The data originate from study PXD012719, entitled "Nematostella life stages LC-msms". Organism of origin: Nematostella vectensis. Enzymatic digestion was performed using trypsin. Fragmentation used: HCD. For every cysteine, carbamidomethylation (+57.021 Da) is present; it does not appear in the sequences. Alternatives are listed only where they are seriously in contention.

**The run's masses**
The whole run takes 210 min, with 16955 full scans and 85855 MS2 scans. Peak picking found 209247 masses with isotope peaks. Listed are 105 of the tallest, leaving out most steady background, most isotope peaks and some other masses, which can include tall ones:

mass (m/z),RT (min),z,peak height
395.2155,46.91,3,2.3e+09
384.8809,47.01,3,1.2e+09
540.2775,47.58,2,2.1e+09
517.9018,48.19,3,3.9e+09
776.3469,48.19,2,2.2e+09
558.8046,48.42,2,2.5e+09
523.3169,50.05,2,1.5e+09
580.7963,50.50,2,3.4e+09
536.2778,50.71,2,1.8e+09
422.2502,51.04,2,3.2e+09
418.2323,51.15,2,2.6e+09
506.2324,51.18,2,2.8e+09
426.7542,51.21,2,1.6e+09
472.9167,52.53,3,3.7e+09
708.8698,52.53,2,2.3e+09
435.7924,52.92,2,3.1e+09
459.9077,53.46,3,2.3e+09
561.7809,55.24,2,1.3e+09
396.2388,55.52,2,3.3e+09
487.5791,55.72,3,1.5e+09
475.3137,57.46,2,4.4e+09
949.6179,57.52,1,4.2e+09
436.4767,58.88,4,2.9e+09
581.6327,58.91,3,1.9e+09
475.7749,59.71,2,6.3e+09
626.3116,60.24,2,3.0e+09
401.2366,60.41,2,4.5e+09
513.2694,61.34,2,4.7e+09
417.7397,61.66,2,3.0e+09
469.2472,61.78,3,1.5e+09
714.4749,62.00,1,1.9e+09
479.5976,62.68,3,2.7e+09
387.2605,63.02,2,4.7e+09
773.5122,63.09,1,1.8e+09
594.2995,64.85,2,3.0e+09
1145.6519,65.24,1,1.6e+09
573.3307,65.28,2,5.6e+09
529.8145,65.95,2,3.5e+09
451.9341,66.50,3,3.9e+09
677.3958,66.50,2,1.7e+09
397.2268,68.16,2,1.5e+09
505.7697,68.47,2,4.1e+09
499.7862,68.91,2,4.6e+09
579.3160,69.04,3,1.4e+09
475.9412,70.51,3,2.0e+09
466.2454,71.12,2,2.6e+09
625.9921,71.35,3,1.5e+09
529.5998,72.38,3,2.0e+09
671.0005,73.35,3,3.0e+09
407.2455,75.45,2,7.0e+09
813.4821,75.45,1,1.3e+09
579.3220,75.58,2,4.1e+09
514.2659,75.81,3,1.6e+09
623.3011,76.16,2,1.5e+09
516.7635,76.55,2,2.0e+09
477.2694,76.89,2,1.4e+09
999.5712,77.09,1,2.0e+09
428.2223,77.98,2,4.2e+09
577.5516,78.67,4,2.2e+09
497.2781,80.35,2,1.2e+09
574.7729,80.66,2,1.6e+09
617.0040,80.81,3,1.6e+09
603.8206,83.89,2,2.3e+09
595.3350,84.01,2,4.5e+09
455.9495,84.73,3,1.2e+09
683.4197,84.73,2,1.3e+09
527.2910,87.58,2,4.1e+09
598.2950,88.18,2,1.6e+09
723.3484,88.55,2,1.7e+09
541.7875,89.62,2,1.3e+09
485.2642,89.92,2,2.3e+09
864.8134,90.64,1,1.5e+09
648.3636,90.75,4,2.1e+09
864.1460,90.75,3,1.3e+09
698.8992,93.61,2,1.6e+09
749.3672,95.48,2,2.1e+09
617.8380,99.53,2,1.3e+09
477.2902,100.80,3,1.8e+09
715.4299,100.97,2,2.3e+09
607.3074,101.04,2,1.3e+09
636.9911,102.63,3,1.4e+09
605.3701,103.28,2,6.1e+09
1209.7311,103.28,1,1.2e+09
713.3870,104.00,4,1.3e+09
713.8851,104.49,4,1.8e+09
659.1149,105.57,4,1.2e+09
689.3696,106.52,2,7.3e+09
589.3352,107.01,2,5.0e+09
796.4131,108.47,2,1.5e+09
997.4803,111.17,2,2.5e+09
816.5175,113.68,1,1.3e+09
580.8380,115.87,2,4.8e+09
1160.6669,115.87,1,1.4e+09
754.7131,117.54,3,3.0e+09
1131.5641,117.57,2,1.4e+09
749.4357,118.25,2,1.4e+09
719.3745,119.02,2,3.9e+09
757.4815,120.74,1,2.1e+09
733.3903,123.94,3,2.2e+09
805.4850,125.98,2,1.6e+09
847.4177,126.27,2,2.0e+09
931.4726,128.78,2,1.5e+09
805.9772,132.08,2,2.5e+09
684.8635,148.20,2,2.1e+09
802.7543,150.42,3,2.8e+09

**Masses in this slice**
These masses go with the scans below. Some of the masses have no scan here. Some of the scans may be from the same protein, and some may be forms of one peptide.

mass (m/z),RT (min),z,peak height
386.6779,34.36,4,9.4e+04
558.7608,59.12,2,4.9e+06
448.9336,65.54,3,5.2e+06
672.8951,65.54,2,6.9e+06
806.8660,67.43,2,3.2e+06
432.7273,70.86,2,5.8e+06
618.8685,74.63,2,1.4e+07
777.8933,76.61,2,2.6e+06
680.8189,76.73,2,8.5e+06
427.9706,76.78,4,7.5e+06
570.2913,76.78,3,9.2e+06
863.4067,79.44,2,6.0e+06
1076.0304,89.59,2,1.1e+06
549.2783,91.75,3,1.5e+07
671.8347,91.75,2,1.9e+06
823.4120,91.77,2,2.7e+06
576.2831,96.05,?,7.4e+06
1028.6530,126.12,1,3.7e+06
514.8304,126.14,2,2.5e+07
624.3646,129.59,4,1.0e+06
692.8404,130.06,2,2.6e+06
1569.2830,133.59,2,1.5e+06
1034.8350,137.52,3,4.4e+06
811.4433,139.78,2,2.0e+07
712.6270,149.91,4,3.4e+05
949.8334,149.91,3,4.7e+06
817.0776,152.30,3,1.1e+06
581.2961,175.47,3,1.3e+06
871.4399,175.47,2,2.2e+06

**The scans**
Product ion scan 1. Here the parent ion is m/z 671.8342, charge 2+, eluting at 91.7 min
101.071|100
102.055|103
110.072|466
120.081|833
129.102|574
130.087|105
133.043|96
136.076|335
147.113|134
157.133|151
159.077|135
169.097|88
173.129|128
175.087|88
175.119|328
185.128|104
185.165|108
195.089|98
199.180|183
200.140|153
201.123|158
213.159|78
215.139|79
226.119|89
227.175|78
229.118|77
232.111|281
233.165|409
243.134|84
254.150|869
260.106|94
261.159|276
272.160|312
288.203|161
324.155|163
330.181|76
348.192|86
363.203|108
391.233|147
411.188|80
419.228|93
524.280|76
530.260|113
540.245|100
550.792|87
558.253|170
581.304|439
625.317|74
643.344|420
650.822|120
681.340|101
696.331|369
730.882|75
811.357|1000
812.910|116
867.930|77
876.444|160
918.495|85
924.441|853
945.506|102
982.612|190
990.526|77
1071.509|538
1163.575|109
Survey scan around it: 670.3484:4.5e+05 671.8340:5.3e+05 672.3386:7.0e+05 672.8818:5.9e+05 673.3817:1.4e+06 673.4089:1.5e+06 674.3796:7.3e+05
Proposed peptide: ASLFLDDGSVYR [confident, 99%]
Protein: Multifunctional protein CAD (NEMVEDRAFT_v1g189113, A7SF31)
Annotated peaks: 175.119 y1, 524.280 y4, 581.304 y5, 696.331 y6, 811.357 y7, 924.441 y8, 1071.509 y9, 159.077 b2, 272.160 b3, 419.228 b4, 254.150 b3-H2O, 391.233 a4, 173.129 int(SL-CO), 201.123 int(SL), 229.118 int(LD), 233.165 int(LF-CO), 261.159 int(LF), 330.181 int(SLF-H2O), 348.192 int(SLF), 120.081 immonium F, 136.076 immonium Y

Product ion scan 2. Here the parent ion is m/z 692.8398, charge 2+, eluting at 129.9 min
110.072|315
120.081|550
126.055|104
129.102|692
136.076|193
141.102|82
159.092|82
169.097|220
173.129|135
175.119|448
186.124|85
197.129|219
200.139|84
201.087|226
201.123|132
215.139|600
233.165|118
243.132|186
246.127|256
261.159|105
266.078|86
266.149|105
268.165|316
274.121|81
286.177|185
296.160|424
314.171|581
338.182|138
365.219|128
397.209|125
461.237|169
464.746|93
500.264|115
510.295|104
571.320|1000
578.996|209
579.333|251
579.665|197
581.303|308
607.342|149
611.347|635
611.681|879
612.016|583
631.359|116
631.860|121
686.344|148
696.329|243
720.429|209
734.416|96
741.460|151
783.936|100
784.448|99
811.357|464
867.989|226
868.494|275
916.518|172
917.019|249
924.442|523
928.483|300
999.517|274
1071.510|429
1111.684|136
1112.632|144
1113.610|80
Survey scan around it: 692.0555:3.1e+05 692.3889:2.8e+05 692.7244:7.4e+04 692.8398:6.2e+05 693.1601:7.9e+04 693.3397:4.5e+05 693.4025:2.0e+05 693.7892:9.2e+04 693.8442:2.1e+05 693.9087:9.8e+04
Against scan 1, this peptide measures about 42.01 Da heavier. Shared peaks include that scan's y1, y5, y6, y7, y8 and y9. Moved by the same mass: scan 1's b2 to 201.087, b3 to 314.171, b4 to 461.237.
Proposed peptide: (ac)-ASLFLDDGSVYR [confident, 99%]
Protein: Multifunctional protein CAD (NEMVEDRAFT_v1g189113, A7SF31)
Annotated peaks: 175.119 y1, 338.182 y2, 581.303 y5, 696.329 y6, 811.357 y7, 924.442 y8, 1071.510 y9, 201.087 b2, 314.171 b3, 461.237 b4, 296.160 b3-H2O, 286.177 a3, 120.081 immonium F, 136.076 immonium Y

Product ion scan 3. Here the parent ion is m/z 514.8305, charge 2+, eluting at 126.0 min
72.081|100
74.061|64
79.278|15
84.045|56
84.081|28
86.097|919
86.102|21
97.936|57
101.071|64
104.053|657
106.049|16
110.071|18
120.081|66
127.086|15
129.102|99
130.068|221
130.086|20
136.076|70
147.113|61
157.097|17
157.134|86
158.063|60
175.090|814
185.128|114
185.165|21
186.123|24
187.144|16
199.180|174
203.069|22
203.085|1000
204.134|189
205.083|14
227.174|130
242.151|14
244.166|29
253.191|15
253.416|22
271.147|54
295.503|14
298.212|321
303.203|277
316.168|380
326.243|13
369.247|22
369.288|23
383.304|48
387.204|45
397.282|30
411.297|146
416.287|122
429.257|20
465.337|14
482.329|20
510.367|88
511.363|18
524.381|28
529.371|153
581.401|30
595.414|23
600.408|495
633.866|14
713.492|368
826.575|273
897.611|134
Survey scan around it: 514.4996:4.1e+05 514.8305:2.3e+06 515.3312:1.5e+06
Proposed peptide: MALLALLVGK [confident, 99%]
Protein: Multifunctional protein CAD (NEMVEDRAFT_v1g189113, A7SF31)
Annotated peaks: 147.113 y1, 204.134 y2, 303.203 y3, 416.287 y4, 529.371 y5, 600.408 y6, 713.492 y7, 826.575 y8, 897.611 y9, 203.085 b2, 316.168 b3, 429.257 b4, 129.102 y1-H2O, 130.086 y1-NH3, 186.123 y2-H2O, 175.090 a2, 157.097 int(VG), 157.134 int(AL-CO), 185.128 int(AL), 199.180 int(LL-CO), 227.174 int(LL), 298.212 int(ALL), 326.243 int(LLV), 369.247 int(ALLA), 397.282 int(ALLV), 411.297 int(LLAL), 72.081 immonium V, 84.081 immonium K-NH3, 86.097 immonium L/I, 104.053 immonium M

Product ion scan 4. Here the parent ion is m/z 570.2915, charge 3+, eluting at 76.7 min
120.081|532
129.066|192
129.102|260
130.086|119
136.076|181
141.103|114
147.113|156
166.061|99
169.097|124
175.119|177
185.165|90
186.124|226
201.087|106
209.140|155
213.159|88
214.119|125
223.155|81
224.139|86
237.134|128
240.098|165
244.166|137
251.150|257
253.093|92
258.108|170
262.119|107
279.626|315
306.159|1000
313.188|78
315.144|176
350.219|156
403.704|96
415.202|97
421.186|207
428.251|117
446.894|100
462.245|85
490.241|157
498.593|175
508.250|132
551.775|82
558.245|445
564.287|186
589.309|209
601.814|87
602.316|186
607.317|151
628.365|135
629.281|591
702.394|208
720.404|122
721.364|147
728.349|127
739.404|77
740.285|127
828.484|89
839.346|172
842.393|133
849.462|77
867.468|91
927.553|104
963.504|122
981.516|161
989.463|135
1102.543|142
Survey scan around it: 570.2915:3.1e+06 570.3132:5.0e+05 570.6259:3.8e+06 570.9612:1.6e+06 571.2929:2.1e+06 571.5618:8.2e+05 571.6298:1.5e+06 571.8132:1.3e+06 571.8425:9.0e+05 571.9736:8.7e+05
Proposed peptide: EQLHVIFNVAHDMR [confident, 99%]
Protein: Multifunctional protein CAD (NEMVEDRAFT_v1g189113, A7SF31)
Annotated peaks: 175.119 y1, 306.159 y2, 421.186 y3, 558.245 y4, 279.626 y4++, 629.281 y5, 315.144 y5++, 728.349 y6, 842.393 y7, 989.463 y8, 1102.543 y9, 551.775 y9++, 446.894 y11+++, 258.108 b2, 508.250 b4, 607.317 b5, 720.404 b6, 867.468 b7, 981.516 b8, 240.098 b2-H2O, 490.241 b4-H2O, 589.309 b5-H2O, 702.394 b6-H2O, 849.462 b7-H2O, 963.504 b8-H2O, 564.287 p-H2O+++, 185.165 int(VI-CO), 186.124 int(NV-CO), 209.140 int(HV-CO), 213.159 int(VI), 214.119 int(NV), 223.155 int(LH-CO), 237.134 int(HV), 251.150 int(LH), 253.093 int(HD), 262.119 int(FN), 350.219 int(LHV), 120.081 immonium F

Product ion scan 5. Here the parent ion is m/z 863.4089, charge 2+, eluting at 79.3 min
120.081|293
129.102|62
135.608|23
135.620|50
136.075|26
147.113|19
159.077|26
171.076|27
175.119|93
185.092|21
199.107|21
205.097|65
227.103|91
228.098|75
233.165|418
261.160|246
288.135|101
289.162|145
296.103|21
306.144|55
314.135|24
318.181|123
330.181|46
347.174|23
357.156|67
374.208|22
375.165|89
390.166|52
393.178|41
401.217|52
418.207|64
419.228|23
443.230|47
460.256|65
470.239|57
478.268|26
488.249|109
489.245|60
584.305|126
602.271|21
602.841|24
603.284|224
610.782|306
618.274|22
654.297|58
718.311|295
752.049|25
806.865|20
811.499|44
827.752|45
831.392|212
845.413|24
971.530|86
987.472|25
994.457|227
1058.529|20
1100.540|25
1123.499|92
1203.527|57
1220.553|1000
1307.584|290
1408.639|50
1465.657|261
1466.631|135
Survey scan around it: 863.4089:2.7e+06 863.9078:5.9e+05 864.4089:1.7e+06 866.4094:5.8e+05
Proposed peptide: IFGTSPEYIDNAENR [confident, 99%]
Protein: Multifunctional protein CAD (NEMVEDRAFT_v1g189113, A7SF31)
Annotated peaks: 175.119 y1, 289.162 y2, 418.207 y3, 489.245 y4, 603.284 y5, 718.311 y6, 831.392 y7, 994.457 y8, 1123.499 y9, 1220.553 y10, 610.782 y10++, 1307.584 y11, 654.297 y11++, 1408.639 y12, 1465.657 y13, 806.865 y14++, 261.160 b2, 318.181 b3, 419.228 b4, 1203.527 y10-NH3, 602.271 y10-NH3++, 401.217 b4-H2O, 488.249 b5-H2O, 233.165 a2, 159.077 int(GT), 185.092 int(SP), 199.107 int(PE-CO), 205.097 int(FG), 227.103 int(PE), 288.135 int(FGT-H2O), 306.144 int(FGT), 314.135 int(SPE), 390.166 int(PEY), 393.178 int(FGTS), 618.274 int(PEYID), 120.081 immonium F, 136.075 immonium Y

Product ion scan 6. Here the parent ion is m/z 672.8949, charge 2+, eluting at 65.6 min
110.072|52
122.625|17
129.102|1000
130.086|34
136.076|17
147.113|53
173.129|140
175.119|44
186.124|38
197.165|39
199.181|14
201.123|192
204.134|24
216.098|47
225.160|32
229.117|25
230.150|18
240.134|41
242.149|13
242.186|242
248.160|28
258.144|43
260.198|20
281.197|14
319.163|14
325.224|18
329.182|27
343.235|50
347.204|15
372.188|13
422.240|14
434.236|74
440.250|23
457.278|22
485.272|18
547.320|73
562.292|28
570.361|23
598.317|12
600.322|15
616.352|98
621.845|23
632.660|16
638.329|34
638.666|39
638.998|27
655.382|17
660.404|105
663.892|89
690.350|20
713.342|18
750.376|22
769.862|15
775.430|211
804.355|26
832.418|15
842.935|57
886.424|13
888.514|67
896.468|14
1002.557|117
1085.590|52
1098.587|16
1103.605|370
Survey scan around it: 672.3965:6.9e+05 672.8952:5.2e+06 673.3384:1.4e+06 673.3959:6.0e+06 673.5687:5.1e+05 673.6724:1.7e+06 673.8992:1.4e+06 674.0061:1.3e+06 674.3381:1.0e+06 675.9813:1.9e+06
Proposed peptide: LKTNIDIISTAR [confident, 99%]
Protein: Multifunctional protein CAD (NEMVEDRAFT_v1g189113, A7SF31)
Annotated peaks: 175.119 y1, 347.204 y3, 434.236 y4, 547.320 y5, 660.404 y6, 775.430 y7, 888.514 y8, 1002.557 y9, 1103.605 y10, 616.352 y11++, 242.186 b2, 343.235 b3, 457.278 b4, 570.361 b5, 1085.590 y10-H2O, 225.160 b2-NH3, 325.224 b3-H2O, 440.250 b4-NH3, 663.892 p-H2O++, 173.129 int(IS-CO), 201.123 int(IS), 216.098 int(TN), 229.117 int(ID), 230.150 int(KT), 329.182 int(TNI)

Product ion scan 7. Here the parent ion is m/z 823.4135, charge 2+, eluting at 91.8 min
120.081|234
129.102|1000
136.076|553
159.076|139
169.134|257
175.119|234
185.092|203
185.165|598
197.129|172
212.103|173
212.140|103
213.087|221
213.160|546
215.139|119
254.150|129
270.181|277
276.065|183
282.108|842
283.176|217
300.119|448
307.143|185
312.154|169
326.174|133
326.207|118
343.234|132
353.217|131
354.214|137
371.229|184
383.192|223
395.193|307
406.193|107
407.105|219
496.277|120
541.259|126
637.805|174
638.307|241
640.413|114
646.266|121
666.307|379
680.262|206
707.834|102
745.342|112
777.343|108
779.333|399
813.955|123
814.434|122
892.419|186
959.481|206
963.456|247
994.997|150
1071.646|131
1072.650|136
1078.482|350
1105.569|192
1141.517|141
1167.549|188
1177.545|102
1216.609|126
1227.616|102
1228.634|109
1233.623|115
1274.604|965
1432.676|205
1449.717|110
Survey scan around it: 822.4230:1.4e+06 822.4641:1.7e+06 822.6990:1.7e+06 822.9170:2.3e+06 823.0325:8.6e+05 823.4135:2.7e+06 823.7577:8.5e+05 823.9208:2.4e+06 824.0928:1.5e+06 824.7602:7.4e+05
Proposed peptide: VLGTPVDAIVCTEDR picked at isotope +1 [confident, 99%]
Protein: Multifunctional protein CAD (NEMVEDRAFT_v1g189113, A7SF31)
Annotated peaks: 175.119 y1, 680.262 y5, 779.333 y6, 892.419 y7, 963.456 y8, 1078.482 y9, 1177.545 y10, 1274.604 y11, 637.805 y11++, 1432.676 y13, 213.160 b2, 270.181 b3, 371.229 b4, 707.834 y13-H2O++, 353.217 b4-H2O, 185.165 a2, 343.234 a4, 312.154 int(PVD), 383.192 int(PVDA), 496.277 int(PVDAI), 638.307 y11++ iso1

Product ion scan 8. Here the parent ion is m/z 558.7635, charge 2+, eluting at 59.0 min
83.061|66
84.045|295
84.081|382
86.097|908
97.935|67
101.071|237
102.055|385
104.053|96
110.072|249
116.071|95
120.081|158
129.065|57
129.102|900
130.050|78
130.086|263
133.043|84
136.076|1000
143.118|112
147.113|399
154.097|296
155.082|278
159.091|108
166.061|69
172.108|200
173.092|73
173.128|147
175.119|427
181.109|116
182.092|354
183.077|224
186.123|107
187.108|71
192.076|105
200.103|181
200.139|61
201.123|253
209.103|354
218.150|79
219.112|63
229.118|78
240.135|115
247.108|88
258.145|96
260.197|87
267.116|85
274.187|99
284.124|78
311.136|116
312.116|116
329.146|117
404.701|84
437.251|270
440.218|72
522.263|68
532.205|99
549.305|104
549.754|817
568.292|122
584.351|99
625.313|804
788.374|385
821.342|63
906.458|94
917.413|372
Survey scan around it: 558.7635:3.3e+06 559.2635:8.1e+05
Proposed peptide: QAEYGMYVR [confident, 99%]
Protein: Multifunctional protein CAD (NEMVEDRAFT_v1g189113, A7SF31)
Annotated peaks: 175.119 y1, 274.187 y2, 437.251 y3, 568.292 y4, 625.313 y5, 788.374 y6, 917.413 y7, 200.103 b2, 329.146 b3, 182.092 b2-H2O, 183.077 b2-NH3, 311.136 b3-H2O, 312.116 b3-NH3, 532.205 b5-NH3, 101.071 a1, 172.108 a2, 549.754 p-H2O++, 84.045 immonium E-H2O, 102.055 immonium E, 104.053 immonium M, 136.076 immonium Y

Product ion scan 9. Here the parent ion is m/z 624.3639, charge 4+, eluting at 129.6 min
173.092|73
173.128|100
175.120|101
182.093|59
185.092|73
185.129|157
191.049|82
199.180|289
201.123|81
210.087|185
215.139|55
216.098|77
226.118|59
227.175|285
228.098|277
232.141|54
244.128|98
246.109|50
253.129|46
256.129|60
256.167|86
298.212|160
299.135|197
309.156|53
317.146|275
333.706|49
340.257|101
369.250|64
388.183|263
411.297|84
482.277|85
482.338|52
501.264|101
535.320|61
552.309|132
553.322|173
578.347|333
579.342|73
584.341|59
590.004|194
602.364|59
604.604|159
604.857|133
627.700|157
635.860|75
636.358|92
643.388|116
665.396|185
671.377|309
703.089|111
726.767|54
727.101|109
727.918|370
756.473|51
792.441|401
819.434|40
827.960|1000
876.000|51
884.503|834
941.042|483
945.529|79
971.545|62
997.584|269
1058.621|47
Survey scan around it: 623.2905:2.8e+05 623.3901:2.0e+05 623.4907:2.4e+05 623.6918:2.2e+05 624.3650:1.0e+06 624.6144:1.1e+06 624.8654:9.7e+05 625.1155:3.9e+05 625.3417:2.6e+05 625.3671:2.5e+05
Proposed peptide: (carb)-TTAAILLLAELADRPVHIAHVAR [probable, 85%]; something else [unlikely, 15%]
Protein: Multifunctional protein CAD (NEMVEDRAFT_v1g189113, A7SF31)
Annotated peaks: 175.120 y1, 482.277 y4, 553.322 y5, 333.706 y6++, 578.347 y10++, 635.860 y11++, 671.377 y12++, 727.918 y13++, 792.441 y14++, 827.960 y15++, 552.309 y15+++, 884.503 y16++, 590.004 y16+++, 941.042 y17++, 627.700 y17+++, 997.584 y18++, 665.396 y18+++, 703.089 y19+++, 726.767 y20+++, 246.109 b2, 317.146 b3, 388.183 b4, 501.264 b5, 228.098 b2-H2O, 299.135 b3-H2O, 173.092 int(TA), 185.129 int(AI), 199.180 int(IL-CO), 226.118 int(TAA-H2O), 227.175 int(IL), 244.128 int(TAA), 256.167 int(AAI), 298.212 int(AIL), 340.257 int(ILL), 369.250 int(AAIL), 411.297 int(AILL), 636.358 y11++ iso1, 727.101 y20+++ iso1

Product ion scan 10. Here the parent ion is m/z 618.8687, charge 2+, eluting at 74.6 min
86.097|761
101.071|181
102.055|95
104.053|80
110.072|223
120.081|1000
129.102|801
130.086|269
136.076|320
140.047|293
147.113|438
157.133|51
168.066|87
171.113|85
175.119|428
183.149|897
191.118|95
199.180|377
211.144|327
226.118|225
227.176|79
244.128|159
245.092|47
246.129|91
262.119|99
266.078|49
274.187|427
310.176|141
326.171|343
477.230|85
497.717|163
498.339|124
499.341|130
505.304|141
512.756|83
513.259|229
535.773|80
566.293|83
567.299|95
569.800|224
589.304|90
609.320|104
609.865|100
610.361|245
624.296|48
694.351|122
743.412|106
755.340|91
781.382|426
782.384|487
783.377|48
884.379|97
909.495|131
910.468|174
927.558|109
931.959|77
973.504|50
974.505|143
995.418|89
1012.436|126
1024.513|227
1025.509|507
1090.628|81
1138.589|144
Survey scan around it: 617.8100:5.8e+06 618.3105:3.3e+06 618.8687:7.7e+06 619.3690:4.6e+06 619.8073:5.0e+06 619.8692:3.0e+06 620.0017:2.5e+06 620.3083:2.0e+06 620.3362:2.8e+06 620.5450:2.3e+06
Proposed peptide: RSILLSIGSYK [possible, 60%]; something else [possible, 40%]
Protein: Multifunctional protein CAD (NEMVEDRAFT_v1g189113, A7SF31), if the peptide is right
Annotated peaks: 147.113 y1, 310.176 y2, 927.558 b9, 1090.628 b10, 129.102 y1-H2O, 130.086 y1-NH3, 609.865 p-H2O++, 610.361 p-NH3++, 86.097 immonium L/I, 136.076 immonium Y

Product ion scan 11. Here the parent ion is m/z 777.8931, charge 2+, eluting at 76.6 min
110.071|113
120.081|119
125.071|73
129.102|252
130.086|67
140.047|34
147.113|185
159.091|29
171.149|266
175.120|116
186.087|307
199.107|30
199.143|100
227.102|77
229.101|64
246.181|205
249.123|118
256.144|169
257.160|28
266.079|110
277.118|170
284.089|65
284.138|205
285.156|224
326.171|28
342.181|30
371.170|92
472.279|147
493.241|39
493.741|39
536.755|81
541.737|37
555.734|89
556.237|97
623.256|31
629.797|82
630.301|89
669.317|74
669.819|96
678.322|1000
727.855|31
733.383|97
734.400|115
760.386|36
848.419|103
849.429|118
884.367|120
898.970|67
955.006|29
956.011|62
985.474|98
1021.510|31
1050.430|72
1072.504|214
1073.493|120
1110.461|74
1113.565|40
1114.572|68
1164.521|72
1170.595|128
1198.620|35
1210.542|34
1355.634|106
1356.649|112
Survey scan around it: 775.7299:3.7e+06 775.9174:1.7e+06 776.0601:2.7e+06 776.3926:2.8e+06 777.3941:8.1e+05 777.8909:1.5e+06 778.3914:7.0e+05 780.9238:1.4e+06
Proposed peptide: VVPWSHDFNPEVK picked at isotope +1 [confident, 99%]
Protein: Multifunctional protein CAD (NEMVEDRAFT_v1g189113, A7SF31)
Annotated peaks: 147.113 y1, 246.181 y2, 472.279 y4, 733.383 y6, 848.419 y7, 985.474 y8, 493.241 y8++, 1072.504 y9, 536.755 y9++, 629.797 y10++, 1355.634 y11, 678.322 y11++, 727.855 y12++, 199.143 b2, 129.102 y1-H2O, 130.086 y1-NH3, 669.317 y11-H2O++, 171.149 a2, 199.107 int(PE-CO), 227.102 int(PE), 256.144 int(PW-CO), 284.138 int(PW), 326.171 int(PEV), 371.170 int(PWS), 623.256 int(PWSHD), 110.071 immonium H, 120.081 immonium F, 159.091 immonium W, 493.741 y8++ iso1, 630.301 y10++ iso1, 669.819 y11-H2O++ iso1, 849.429 y7 iso1, 1356.649 y11 iso1

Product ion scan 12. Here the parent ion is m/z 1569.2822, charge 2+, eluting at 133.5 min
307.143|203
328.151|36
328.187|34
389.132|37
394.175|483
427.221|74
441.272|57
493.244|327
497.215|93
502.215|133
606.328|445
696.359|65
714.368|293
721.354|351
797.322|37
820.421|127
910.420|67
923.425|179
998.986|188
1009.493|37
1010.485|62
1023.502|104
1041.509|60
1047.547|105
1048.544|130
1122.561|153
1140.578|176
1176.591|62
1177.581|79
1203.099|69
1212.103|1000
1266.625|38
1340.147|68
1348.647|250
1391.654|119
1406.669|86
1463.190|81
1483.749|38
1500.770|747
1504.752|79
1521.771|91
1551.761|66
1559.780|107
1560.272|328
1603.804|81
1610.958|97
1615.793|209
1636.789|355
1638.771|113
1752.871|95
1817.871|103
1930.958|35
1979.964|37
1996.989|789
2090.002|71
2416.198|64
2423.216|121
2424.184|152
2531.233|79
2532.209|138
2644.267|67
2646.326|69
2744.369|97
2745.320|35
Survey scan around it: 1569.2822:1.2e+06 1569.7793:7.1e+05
Proposed peptide: IVIDGTDPETVPFHDPNLENLVDIVSCK picked at isotope +1 [confident, 99%]
Protein: Multifunctional protein CAD (NEMVEDRAFT_v1g189113, A7SF31)
Annotated peaks: 307.143 y2, 394.175 y3, 493.244 y4, 606.328 y5, 721.354 y6, 820.421 y7, 1047.547 y9, 1176.591 y10, 1500.770 y13, 1615.793 y14, 1752.871 y15, 1996.989 y17, 998.986 y17++, 2423.216 y21, 1212.103 y21++, 1348.647 y24++, 441.272 b4, 714.368 b7, 1041.509 b10, 1140.578 b11, 1521.771 b14, 1636.789 b15, 2090.002 b19, 2416.198 b22, 2531.233 b23, 1483.749 y13-NH3, 1979.964 y17-NH3, 1203.099 y21-H2O++, 1340.147 y24-NH3++, 696.359 b7-H2O, 1023.502 b10-H2O, 1122.561 b11-H2O, 1559.780 p-H2O++, 1560.272 p-NH3++, 328.151 int(PET), 328.187 int(VID), 389.132 int(DGTD), 427.221 int(PETV), 497.215 int(PFHD), 1048.544 y9 iso1

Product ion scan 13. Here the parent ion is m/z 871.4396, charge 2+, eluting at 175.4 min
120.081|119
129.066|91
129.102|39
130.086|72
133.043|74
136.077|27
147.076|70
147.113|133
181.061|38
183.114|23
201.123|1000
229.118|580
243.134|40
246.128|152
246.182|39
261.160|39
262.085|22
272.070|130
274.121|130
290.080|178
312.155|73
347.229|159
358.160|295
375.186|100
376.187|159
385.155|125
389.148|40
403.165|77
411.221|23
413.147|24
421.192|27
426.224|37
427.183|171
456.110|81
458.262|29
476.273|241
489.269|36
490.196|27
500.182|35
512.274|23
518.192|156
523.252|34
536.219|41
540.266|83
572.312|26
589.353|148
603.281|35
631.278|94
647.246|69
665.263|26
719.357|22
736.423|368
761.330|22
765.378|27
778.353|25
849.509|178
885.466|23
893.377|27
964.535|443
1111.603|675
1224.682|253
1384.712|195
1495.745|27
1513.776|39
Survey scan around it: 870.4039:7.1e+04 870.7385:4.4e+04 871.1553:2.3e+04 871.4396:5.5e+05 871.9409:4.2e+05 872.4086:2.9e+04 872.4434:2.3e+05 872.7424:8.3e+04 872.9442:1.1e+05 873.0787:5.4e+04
Proposed peptide: DLECLFDIFLETVK [confident, 99%]
Protein: Multifunctional protein CAD (NEMVEDRAFT_v1g189113, A7SF31)
Annotated peaks: 147.113 y1, 246.182 y2, 347.229 y3, 476.273 y4, 589.353 y5, 736.423 y6, 849.509 y7, 964.535 y8, 1111.603 y9, 1224.682 y10, 1384.712 y11, 1513.776 y12, 229.118 b2, 358.160 b3, 518.192 b4, 631.278 b5, 778.353 b6, 893.377 b7, 129.102 y1-H2O, 130.086 y1-NH3, 458.262 y4-H2O, 1495.745 y12-H2O, 500.182 b4-H2O, 201.123 a2, 490.196 a4, 603.281 a5, 243.134 int(LE), 246.128 int(CL-CO), 261.160 int(LF), 262.085 int(EC-CO), 272.070 int(EC-H2O), 274.121 int(CL), 290.080 int(EC), 376.187 int(LFD), 385.155 int(LEC-H2O), 403.165 int(LEC), 421.192 int(CLF), 489.269 int(LFDI), 523.252 int(FDIF), 536.219 int(CLFD), 120.081 immonium F, 133.043 immonium C(cam)

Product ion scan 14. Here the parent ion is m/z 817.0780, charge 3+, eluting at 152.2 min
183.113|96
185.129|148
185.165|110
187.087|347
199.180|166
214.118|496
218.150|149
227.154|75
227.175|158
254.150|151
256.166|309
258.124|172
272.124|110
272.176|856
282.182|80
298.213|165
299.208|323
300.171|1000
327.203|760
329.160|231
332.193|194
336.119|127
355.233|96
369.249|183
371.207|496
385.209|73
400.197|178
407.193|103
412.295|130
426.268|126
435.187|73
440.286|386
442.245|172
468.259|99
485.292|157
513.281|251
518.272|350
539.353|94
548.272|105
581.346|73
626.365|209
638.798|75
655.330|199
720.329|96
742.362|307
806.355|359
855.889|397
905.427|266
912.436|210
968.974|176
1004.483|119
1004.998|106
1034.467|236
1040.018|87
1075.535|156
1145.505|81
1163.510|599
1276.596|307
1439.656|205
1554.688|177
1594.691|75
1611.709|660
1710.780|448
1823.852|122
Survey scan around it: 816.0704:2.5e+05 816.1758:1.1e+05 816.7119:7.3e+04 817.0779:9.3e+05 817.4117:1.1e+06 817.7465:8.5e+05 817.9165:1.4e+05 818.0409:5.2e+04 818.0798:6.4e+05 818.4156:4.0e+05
Proposed peptide: IWAAALIVGDYIEEYSHWNAK [confident, 99%]
Protein: Multifunctional protein CAD (NEMVEDRAFT_v1g189113, A7SF31)
Annotated peaks: 218.150 y2, 332.193 y3, 518.272 y4, 655.330 y5, 742.362 y6, 905.427 y7, 1034.467 y8, 1163.510 y9, 1276.596 y10, 638.798 y10++, 1439.656 y11, 720.329 y11++, 1554.688 y12, 1611.709 y13, 806.355 y13++, 1710.780 y14, 855.889 y14++, 1823.852 y15, 912.436 y15++, 968.974 y16++, 1004.483 y17++, 1040.018 y18++, 1075.535 y19++, 300.171 b2, 371.207 b3, 442.245 b4, 513.281 b5, 626.365 b6, 1145.505 y9-H2O, 1594.691 y13-NH3, 272.176 a2, 185.129 int(AL), 199.180 int(LI-CO), 214.118 int(AAA), 227.175 int(LI), 256.166 int(AAL), 258.124 int(WA), 272.124 int(VGD), 298.213 int(ALI), 327.203 int(AAAL), 329.160 int(WAA), 336.119 int(GDY), 369.249 int(AALI), 385.209 int(IVGD), 400.197 int(WAAA), 435.187 int(VGDY)

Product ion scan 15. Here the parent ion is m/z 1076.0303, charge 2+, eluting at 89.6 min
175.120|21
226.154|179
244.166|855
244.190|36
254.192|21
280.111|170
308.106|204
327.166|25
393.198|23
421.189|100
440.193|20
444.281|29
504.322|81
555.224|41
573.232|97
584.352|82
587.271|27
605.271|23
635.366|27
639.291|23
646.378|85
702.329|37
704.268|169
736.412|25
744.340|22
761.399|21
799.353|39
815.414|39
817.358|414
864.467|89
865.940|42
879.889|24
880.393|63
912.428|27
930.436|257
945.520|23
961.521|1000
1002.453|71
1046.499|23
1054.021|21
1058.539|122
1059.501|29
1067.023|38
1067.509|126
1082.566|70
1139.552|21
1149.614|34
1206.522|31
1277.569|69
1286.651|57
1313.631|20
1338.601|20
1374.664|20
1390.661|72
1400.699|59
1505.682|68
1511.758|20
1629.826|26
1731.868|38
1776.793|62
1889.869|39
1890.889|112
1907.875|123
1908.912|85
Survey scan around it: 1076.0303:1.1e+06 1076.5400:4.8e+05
Proposed peptide: CFITTQNHGFAIDTTSIPK [confident, 99%]
Protein: Multifunctional protein CAD (NEMVEDRAFT_v1g189113, A7SF31)
Annotated peaks: 244.166 y2, 444.281 y4, 646.378 y6, 761.399 y7, 945.520 y9, 1149.614 y11, 1286.651 y12, 1400.699 y13, 1629.826 y15, 815.414 y15++, 865.940 y16++, 308.106 b2, 421.189 b3, 1002.453 b8, 1206.522 b10, 1277.569 b11, 639.291 b11++, 1390.661 b12, 1505.682 b13, 1907.875 b17, 226.154 y2-H2O, 1511.758 y14-NH3, 605.271 b5-H2O, 744.340 b13-H2O++, 1776.793 b16-H2O, 1889.869 b17-H2O, 1890.889 b17-NH3, 280.111 a2, 393.198 a3, 1067.023 p-H2O++, 1067.509 p-NH3++

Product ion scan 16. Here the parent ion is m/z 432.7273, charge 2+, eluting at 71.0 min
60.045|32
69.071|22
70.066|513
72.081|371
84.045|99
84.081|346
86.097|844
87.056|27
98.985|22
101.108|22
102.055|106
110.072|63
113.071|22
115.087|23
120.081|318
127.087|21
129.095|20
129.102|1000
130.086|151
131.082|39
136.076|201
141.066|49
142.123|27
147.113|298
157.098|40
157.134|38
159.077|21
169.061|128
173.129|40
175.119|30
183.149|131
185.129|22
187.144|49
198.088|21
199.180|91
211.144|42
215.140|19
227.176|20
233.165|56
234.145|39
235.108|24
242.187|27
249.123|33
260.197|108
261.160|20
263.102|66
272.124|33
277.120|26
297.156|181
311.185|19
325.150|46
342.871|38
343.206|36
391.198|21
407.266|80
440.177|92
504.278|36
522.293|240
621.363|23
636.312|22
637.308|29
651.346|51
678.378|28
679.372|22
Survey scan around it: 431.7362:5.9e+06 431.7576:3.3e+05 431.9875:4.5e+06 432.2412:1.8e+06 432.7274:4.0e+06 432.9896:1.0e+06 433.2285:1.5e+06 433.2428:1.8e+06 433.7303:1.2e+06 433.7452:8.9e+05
Proposed peptide: EGGVDFLK [confident, 99%]
Protein: Multifunctional protein CAD (NEMVEDRAFT_v1g189113, A7SF31)
Annotated peaks: 147.113 y1, 260.197 y2, 407.266 y3, 522.293 y4, 621.363 y5, 311.185 y5++, 678.378 y6, 129.102 y1-H2O, 130.086 y1-NH3, 242.187 y2-H2O, 504.278 y4-H2O, 169.061 b2-H2O, 325.150 b4-H2O, 440.177 b5-H2O, 102.055 a1, 159.077 a2, 157.098 int(GV), 233.165 int(FL-CO), 235.108 int(DF-CO), 261.160 int(FL), 263.102 int(DF), 272.124 int(GVD), 72.081 immonium V, 84.045 immonium E-H2O, 84.081 immonium K-NH3, 86.097 immonium L/I, 101.108 immonium K, 120.081 immonium F

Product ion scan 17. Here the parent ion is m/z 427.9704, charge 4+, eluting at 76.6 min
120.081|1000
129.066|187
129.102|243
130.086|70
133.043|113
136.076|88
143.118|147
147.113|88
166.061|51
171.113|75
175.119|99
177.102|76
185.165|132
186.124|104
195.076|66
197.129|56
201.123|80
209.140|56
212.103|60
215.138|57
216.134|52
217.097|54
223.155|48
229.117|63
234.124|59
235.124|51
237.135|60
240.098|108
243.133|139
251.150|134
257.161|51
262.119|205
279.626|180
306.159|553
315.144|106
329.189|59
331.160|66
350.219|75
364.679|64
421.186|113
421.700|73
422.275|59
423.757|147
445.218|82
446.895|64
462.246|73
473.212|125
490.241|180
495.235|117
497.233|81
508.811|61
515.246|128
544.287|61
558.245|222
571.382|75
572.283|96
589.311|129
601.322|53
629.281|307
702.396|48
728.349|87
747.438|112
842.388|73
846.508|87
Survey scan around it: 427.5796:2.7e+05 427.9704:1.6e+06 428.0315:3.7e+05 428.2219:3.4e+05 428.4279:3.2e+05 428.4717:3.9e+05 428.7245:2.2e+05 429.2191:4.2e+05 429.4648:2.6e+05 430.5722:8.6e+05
Same neutral mass as scan 4, in a different charge state and at about the same time. Recurring here: that scan's y3, y4, y4++, y5, y5++, y6, y7 and y11+++.
Proposed peptide: EQLHVIFNVAHDMR [confident, 99%]
Protein: Multifunctional protein CAD (NEMVEDRAFT_v1g189113, A7SF31)
Annotated peaks: 175.119 y1, 306.159 y2, 421.186 y3, 558.245 y4, 279.626 y4++, 629.281 y5, 315.144 y5++, 728.349 y6, 364.679 y6++, 842.388 y7, 421.700 y7++, 495.235 y8++, 446.895 y11+++, 240.098 b2-H2O, 490.241 b4-H2O, 589.311 b5-H2O, 702.396 b6-H2O, 143.118 int(VA-CO), 171.113 int(VA), 209.140 int(HV-CO), 223.155 int(LH-CO), 234.124 int(FN-CO), 237.135 int(HV), 251.150 int(LH), 262.119 int(FN), 350.219 int(LHV), 120.081 immonium F

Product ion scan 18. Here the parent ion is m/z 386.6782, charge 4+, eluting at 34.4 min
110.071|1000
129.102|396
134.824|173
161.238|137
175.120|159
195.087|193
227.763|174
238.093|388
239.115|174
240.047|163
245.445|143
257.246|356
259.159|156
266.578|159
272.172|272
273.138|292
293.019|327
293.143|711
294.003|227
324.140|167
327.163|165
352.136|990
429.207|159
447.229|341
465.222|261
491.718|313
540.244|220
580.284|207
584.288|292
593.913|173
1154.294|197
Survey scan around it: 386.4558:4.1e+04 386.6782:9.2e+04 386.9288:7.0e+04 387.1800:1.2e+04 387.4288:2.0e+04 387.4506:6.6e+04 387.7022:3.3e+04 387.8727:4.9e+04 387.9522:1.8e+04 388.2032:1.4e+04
Proposed peptide: (carb)-GHNIPCTHHGTNR [likely, 65%]; something else [unlikely, 35%]
Protein: Multifunctional protein CAD (NEMVEDRAFT_v1g189113, A7SF31), if the peptide is right
Annotated peaks: 175.120 y1, 447.229 y4, 584.288 y5, 491.718 y8++, 540.244 y9++, 238.093 b2, 352.136 b3, 465.222 b4, 324.140 a3, 195.087 int(HG), 239.115 int(TH), 110.071 immonium H

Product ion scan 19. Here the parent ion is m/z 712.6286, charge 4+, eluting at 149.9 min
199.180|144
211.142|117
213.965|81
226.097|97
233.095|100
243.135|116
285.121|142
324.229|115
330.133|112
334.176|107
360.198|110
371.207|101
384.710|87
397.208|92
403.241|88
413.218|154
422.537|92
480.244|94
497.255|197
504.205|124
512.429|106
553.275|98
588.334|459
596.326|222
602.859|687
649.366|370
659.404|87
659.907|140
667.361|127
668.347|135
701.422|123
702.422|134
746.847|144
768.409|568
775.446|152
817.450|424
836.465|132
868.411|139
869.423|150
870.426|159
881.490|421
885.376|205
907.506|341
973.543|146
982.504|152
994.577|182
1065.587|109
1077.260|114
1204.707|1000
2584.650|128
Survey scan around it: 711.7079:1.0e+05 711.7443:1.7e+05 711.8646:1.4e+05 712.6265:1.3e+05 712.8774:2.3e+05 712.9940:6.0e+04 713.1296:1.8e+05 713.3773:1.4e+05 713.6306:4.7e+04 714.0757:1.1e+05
Proposed peptide: NSTNSPPGFPGLETMLPLLLTAVHQGR [probable, 90%]
Protein: Multifunctional protein CAD (NEMVEDRAFT_v1g189113, A7SF31)
Annotated peaks: 360.198 y3, 497.255 y4, 596.326 y5, 667.361 y6, 768.409 y7, 384.710 y7++, 881.490 y8, 994.577 y9, 1204.707 y11, 602.859 y11++, 659.404 y12++, 775.446 y14++, 973.543 y18++, 649.366 y18+++, 504.205 b5, 285.121 b3-H2O, 885.376 b9-NH3, 211.142 int(LP), 233.095 int(TM), 243.135 int(LE), 324.229 int(LPL), 397.208 int(PGLE), 553.275 int(PPGFPG), 659.907 y12++ iso1

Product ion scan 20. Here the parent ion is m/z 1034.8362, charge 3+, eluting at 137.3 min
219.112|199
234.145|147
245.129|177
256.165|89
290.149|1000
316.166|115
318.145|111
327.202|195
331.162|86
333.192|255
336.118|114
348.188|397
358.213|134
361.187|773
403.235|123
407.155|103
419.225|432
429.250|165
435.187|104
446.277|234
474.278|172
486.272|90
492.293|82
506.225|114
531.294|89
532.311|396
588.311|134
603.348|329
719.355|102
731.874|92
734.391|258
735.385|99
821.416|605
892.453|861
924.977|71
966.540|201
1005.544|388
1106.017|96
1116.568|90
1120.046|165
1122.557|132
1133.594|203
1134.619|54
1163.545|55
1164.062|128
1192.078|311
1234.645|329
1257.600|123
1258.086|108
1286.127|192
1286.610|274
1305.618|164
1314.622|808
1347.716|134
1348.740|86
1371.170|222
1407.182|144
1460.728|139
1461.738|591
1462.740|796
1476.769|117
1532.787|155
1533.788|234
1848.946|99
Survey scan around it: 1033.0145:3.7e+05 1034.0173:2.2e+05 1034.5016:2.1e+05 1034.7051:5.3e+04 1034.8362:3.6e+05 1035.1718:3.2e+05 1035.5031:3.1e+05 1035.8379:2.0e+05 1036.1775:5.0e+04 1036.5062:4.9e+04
Proposed peptide: AAFALGGMGSGFADDKEELTQLASMALANSK picked at isotope +1 [confident, 99%]
Protein: Multifunctional protein CAD (NEMVEDRAFT_v1g189113, A7SF31)
Annotated peaks: 234.145 y2, 348.188 y3, 419.225 y4, 532.311 y5, 603.348 y6, 734.391 y7, 821.416 y8, 892.453 y9, 1005.544 y10, 1133.594 y11, 1234.645 y12, 1347.716 y13, 1476.769 y14, 1848.946 y17, 924.977 y17++, 1120.046 y21++, 1163.545 y22++, 1192.078 y23++, 1257.600 y24++, 1286.127 y25++, 1314.622 y26++, 1371.170 y27++, 290.149 b3, 361.187 b4, 474.278 b5, 531.294 b6, 588.311 b7, 719.355 b8, 331.162 y3-NH3, 1116.568 y11-NH3, 1305.618 y26-H2O++, 333.192 a4, 446.277 a5, 219.112 int(AF), 256.165 int(ALA), 403.235 int(AFAL)

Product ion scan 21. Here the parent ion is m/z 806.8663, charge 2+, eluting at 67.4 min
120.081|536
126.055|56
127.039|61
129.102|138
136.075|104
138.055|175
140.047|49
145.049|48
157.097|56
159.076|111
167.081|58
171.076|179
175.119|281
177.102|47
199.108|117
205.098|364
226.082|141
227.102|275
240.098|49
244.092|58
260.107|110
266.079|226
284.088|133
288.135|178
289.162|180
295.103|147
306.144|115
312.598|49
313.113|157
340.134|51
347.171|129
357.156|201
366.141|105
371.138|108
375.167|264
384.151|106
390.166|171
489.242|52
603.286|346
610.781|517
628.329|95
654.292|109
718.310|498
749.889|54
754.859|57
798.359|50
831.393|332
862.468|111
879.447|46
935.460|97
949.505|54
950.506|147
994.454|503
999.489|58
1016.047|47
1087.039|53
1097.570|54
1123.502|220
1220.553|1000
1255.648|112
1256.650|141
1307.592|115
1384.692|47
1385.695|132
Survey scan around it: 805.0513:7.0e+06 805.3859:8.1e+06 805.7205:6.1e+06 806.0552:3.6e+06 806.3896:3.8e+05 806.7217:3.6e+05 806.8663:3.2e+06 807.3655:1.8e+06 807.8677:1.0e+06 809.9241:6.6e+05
Against scan 5, this peptide measures about 113.09 Da lighter. Shared peaks include that scan's y6, y7, y8, y9, y10, y10++, y11 and y11++. Shifted by that mass: that scan's b3 to 205.098 (b2 here), b4 to 306.144 (b3 here).
Proposed peptide: FGTSPEYIDNAENR [confident, 99%]
Protein: Multifunctional protein CAD (NEMVEDRAFT_v1g189113, A7SF31)
Annotated peaks: 175.119 y1, 289.162 y2, 489.242 y4, 603.286 y5, 718.310 y6, 831.393 y7, 994.454 y8, 1123.502 y9, 1220.553 y10, 610.781 y10++, 1307.592 y11, 654.292 y11++, 205.098 b2, 306.144 b3, 288.135 b3-H2O, 375.167 b4-H2O, 177.102 a2, 798.359 p-NH3++, 159.076 int(GT), 199.108 int(PE-CO), 226.082 int(EN-H2O), 227.102 int(PE), 244.092 int(EN), 390.166 int(PEY), 120.081 immonium F, 136.075 immonium Y

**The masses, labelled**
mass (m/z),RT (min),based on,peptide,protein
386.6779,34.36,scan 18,(carb)-GHNIPCTHHGTNR (uncertain),"Multifunctional protein CAD (A7SF31), if the peptide is right"
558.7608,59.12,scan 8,QAEYGMYVR,Multifunctional protein CAD (A7SF31)
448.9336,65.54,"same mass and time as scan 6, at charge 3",LKTNIDIISTAR,Multifunctional protein CAD (A7SF31)
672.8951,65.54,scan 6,LKTNIDIISTAR,Multifunctional protein CAD (A7SF31)
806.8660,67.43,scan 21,FGTSPEYIDNAENR,Multifunctional protein CAD (A7SF31)
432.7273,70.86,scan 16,EGGVDFLK,Multifunctional protein CAD (A7SF31)
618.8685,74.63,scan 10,RSILLSIGSYK (uncertain),"Multifunctional protein CAD (A7SF31), if the peptide is right"
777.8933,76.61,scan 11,VVPWSHDFNPEVK picked at isotope +1,Multifunctional protein CAD (A7SF31)
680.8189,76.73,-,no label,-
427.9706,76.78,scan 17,EQLHVIFNVAHDMR,Multifunctional protein CAD (A7SF31)
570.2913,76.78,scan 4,EQLHVIFNVAHDMR,Multifunctional protein CAD (A7SF31)
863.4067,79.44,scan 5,IFGTSPEYIDNAENR,Multifunctional protein CAD (A7SF31)
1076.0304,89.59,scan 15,CFITTQNHGFAIDTTSIPK,Multifunctional protein CAD (A7SF31)
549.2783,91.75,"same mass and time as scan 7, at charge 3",VLGTPVDAIVCTEDR picked at isotope +1,Multifunctional protein CAD (A7SF31)
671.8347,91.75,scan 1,ASLFLDDGSVYR,Multifunctional protein CAD (A7SF31)
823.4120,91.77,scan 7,VLGTPVDAIVCTEDR picked at isotope +1,Multifunctional protein CAD (A7SF31)
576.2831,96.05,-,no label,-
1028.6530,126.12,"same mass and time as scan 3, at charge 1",MALLALLVGK,Multifunctional protein CAD (A7SF31)
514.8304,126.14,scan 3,MALLALLVGK,Multifunctional protein CAD (A7SF31)
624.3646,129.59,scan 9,(carb)-TTAAILLLAELADRPVHIAHVAR,Multifunctional protein CAD (A7SF31)
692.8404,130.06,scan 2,(ac)-ASLFLDDGSVYR,Multifunctional protein CAD (A7SF31)
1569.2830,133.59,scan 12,IVIDGTDPETVPFHDPNLENLVDIVSCK picked at isotope +1,Multifunctional protein CAD (A7SF31)
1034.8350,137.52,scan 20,AAFALGGMGSGFADDKEELTQLASMALANSK picked at isotope +1,Multifunctional protein CAD (A7SF31)
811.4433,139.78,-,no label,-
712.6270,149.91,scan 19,NSTNSPPGFPGLETMLPLLLTAVHQGR,Multifunctional protein CAD (A7SF31)
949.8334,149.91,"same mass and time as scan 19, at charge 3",NSTNSPPGFPGLETMLPLLLTAVHQGR,Multifunctional protein CAD (A7SF31)
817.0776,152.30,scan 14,IWAAALIVGDYIEEYSHWNAK,Multifunctional protein CAD (A7SF31)
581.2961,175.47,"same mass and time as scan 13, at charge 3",DLECLFDIFLETVK,Multifunctional protein CAD (A7SF31)
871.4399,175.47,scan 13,DLECLFDIFLETVK,Multifunctional protein CAD (A7SF31)

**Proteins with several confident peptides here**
- Scans 1, 2, 3, 4, 5, 6, 7, 8, 9, 11, 12, 13, 14, 15, 16, 17, 19, 20 and 21: 17 peptides of Multifunctional protein CAD (NEMVEDRAFT_v1g189113, A7SF31). These scans cover residues 2-13, 81-101, 138-165, 202-214, 292-310, 349-362, 502-516, 557-587, 1038-1052, 1458-1469, 1604-1626, 1705-1731, 1921-1934, 1940-1947 and 2192-2210 of its 2213 residues. Scans 10 and 18 may belong here too.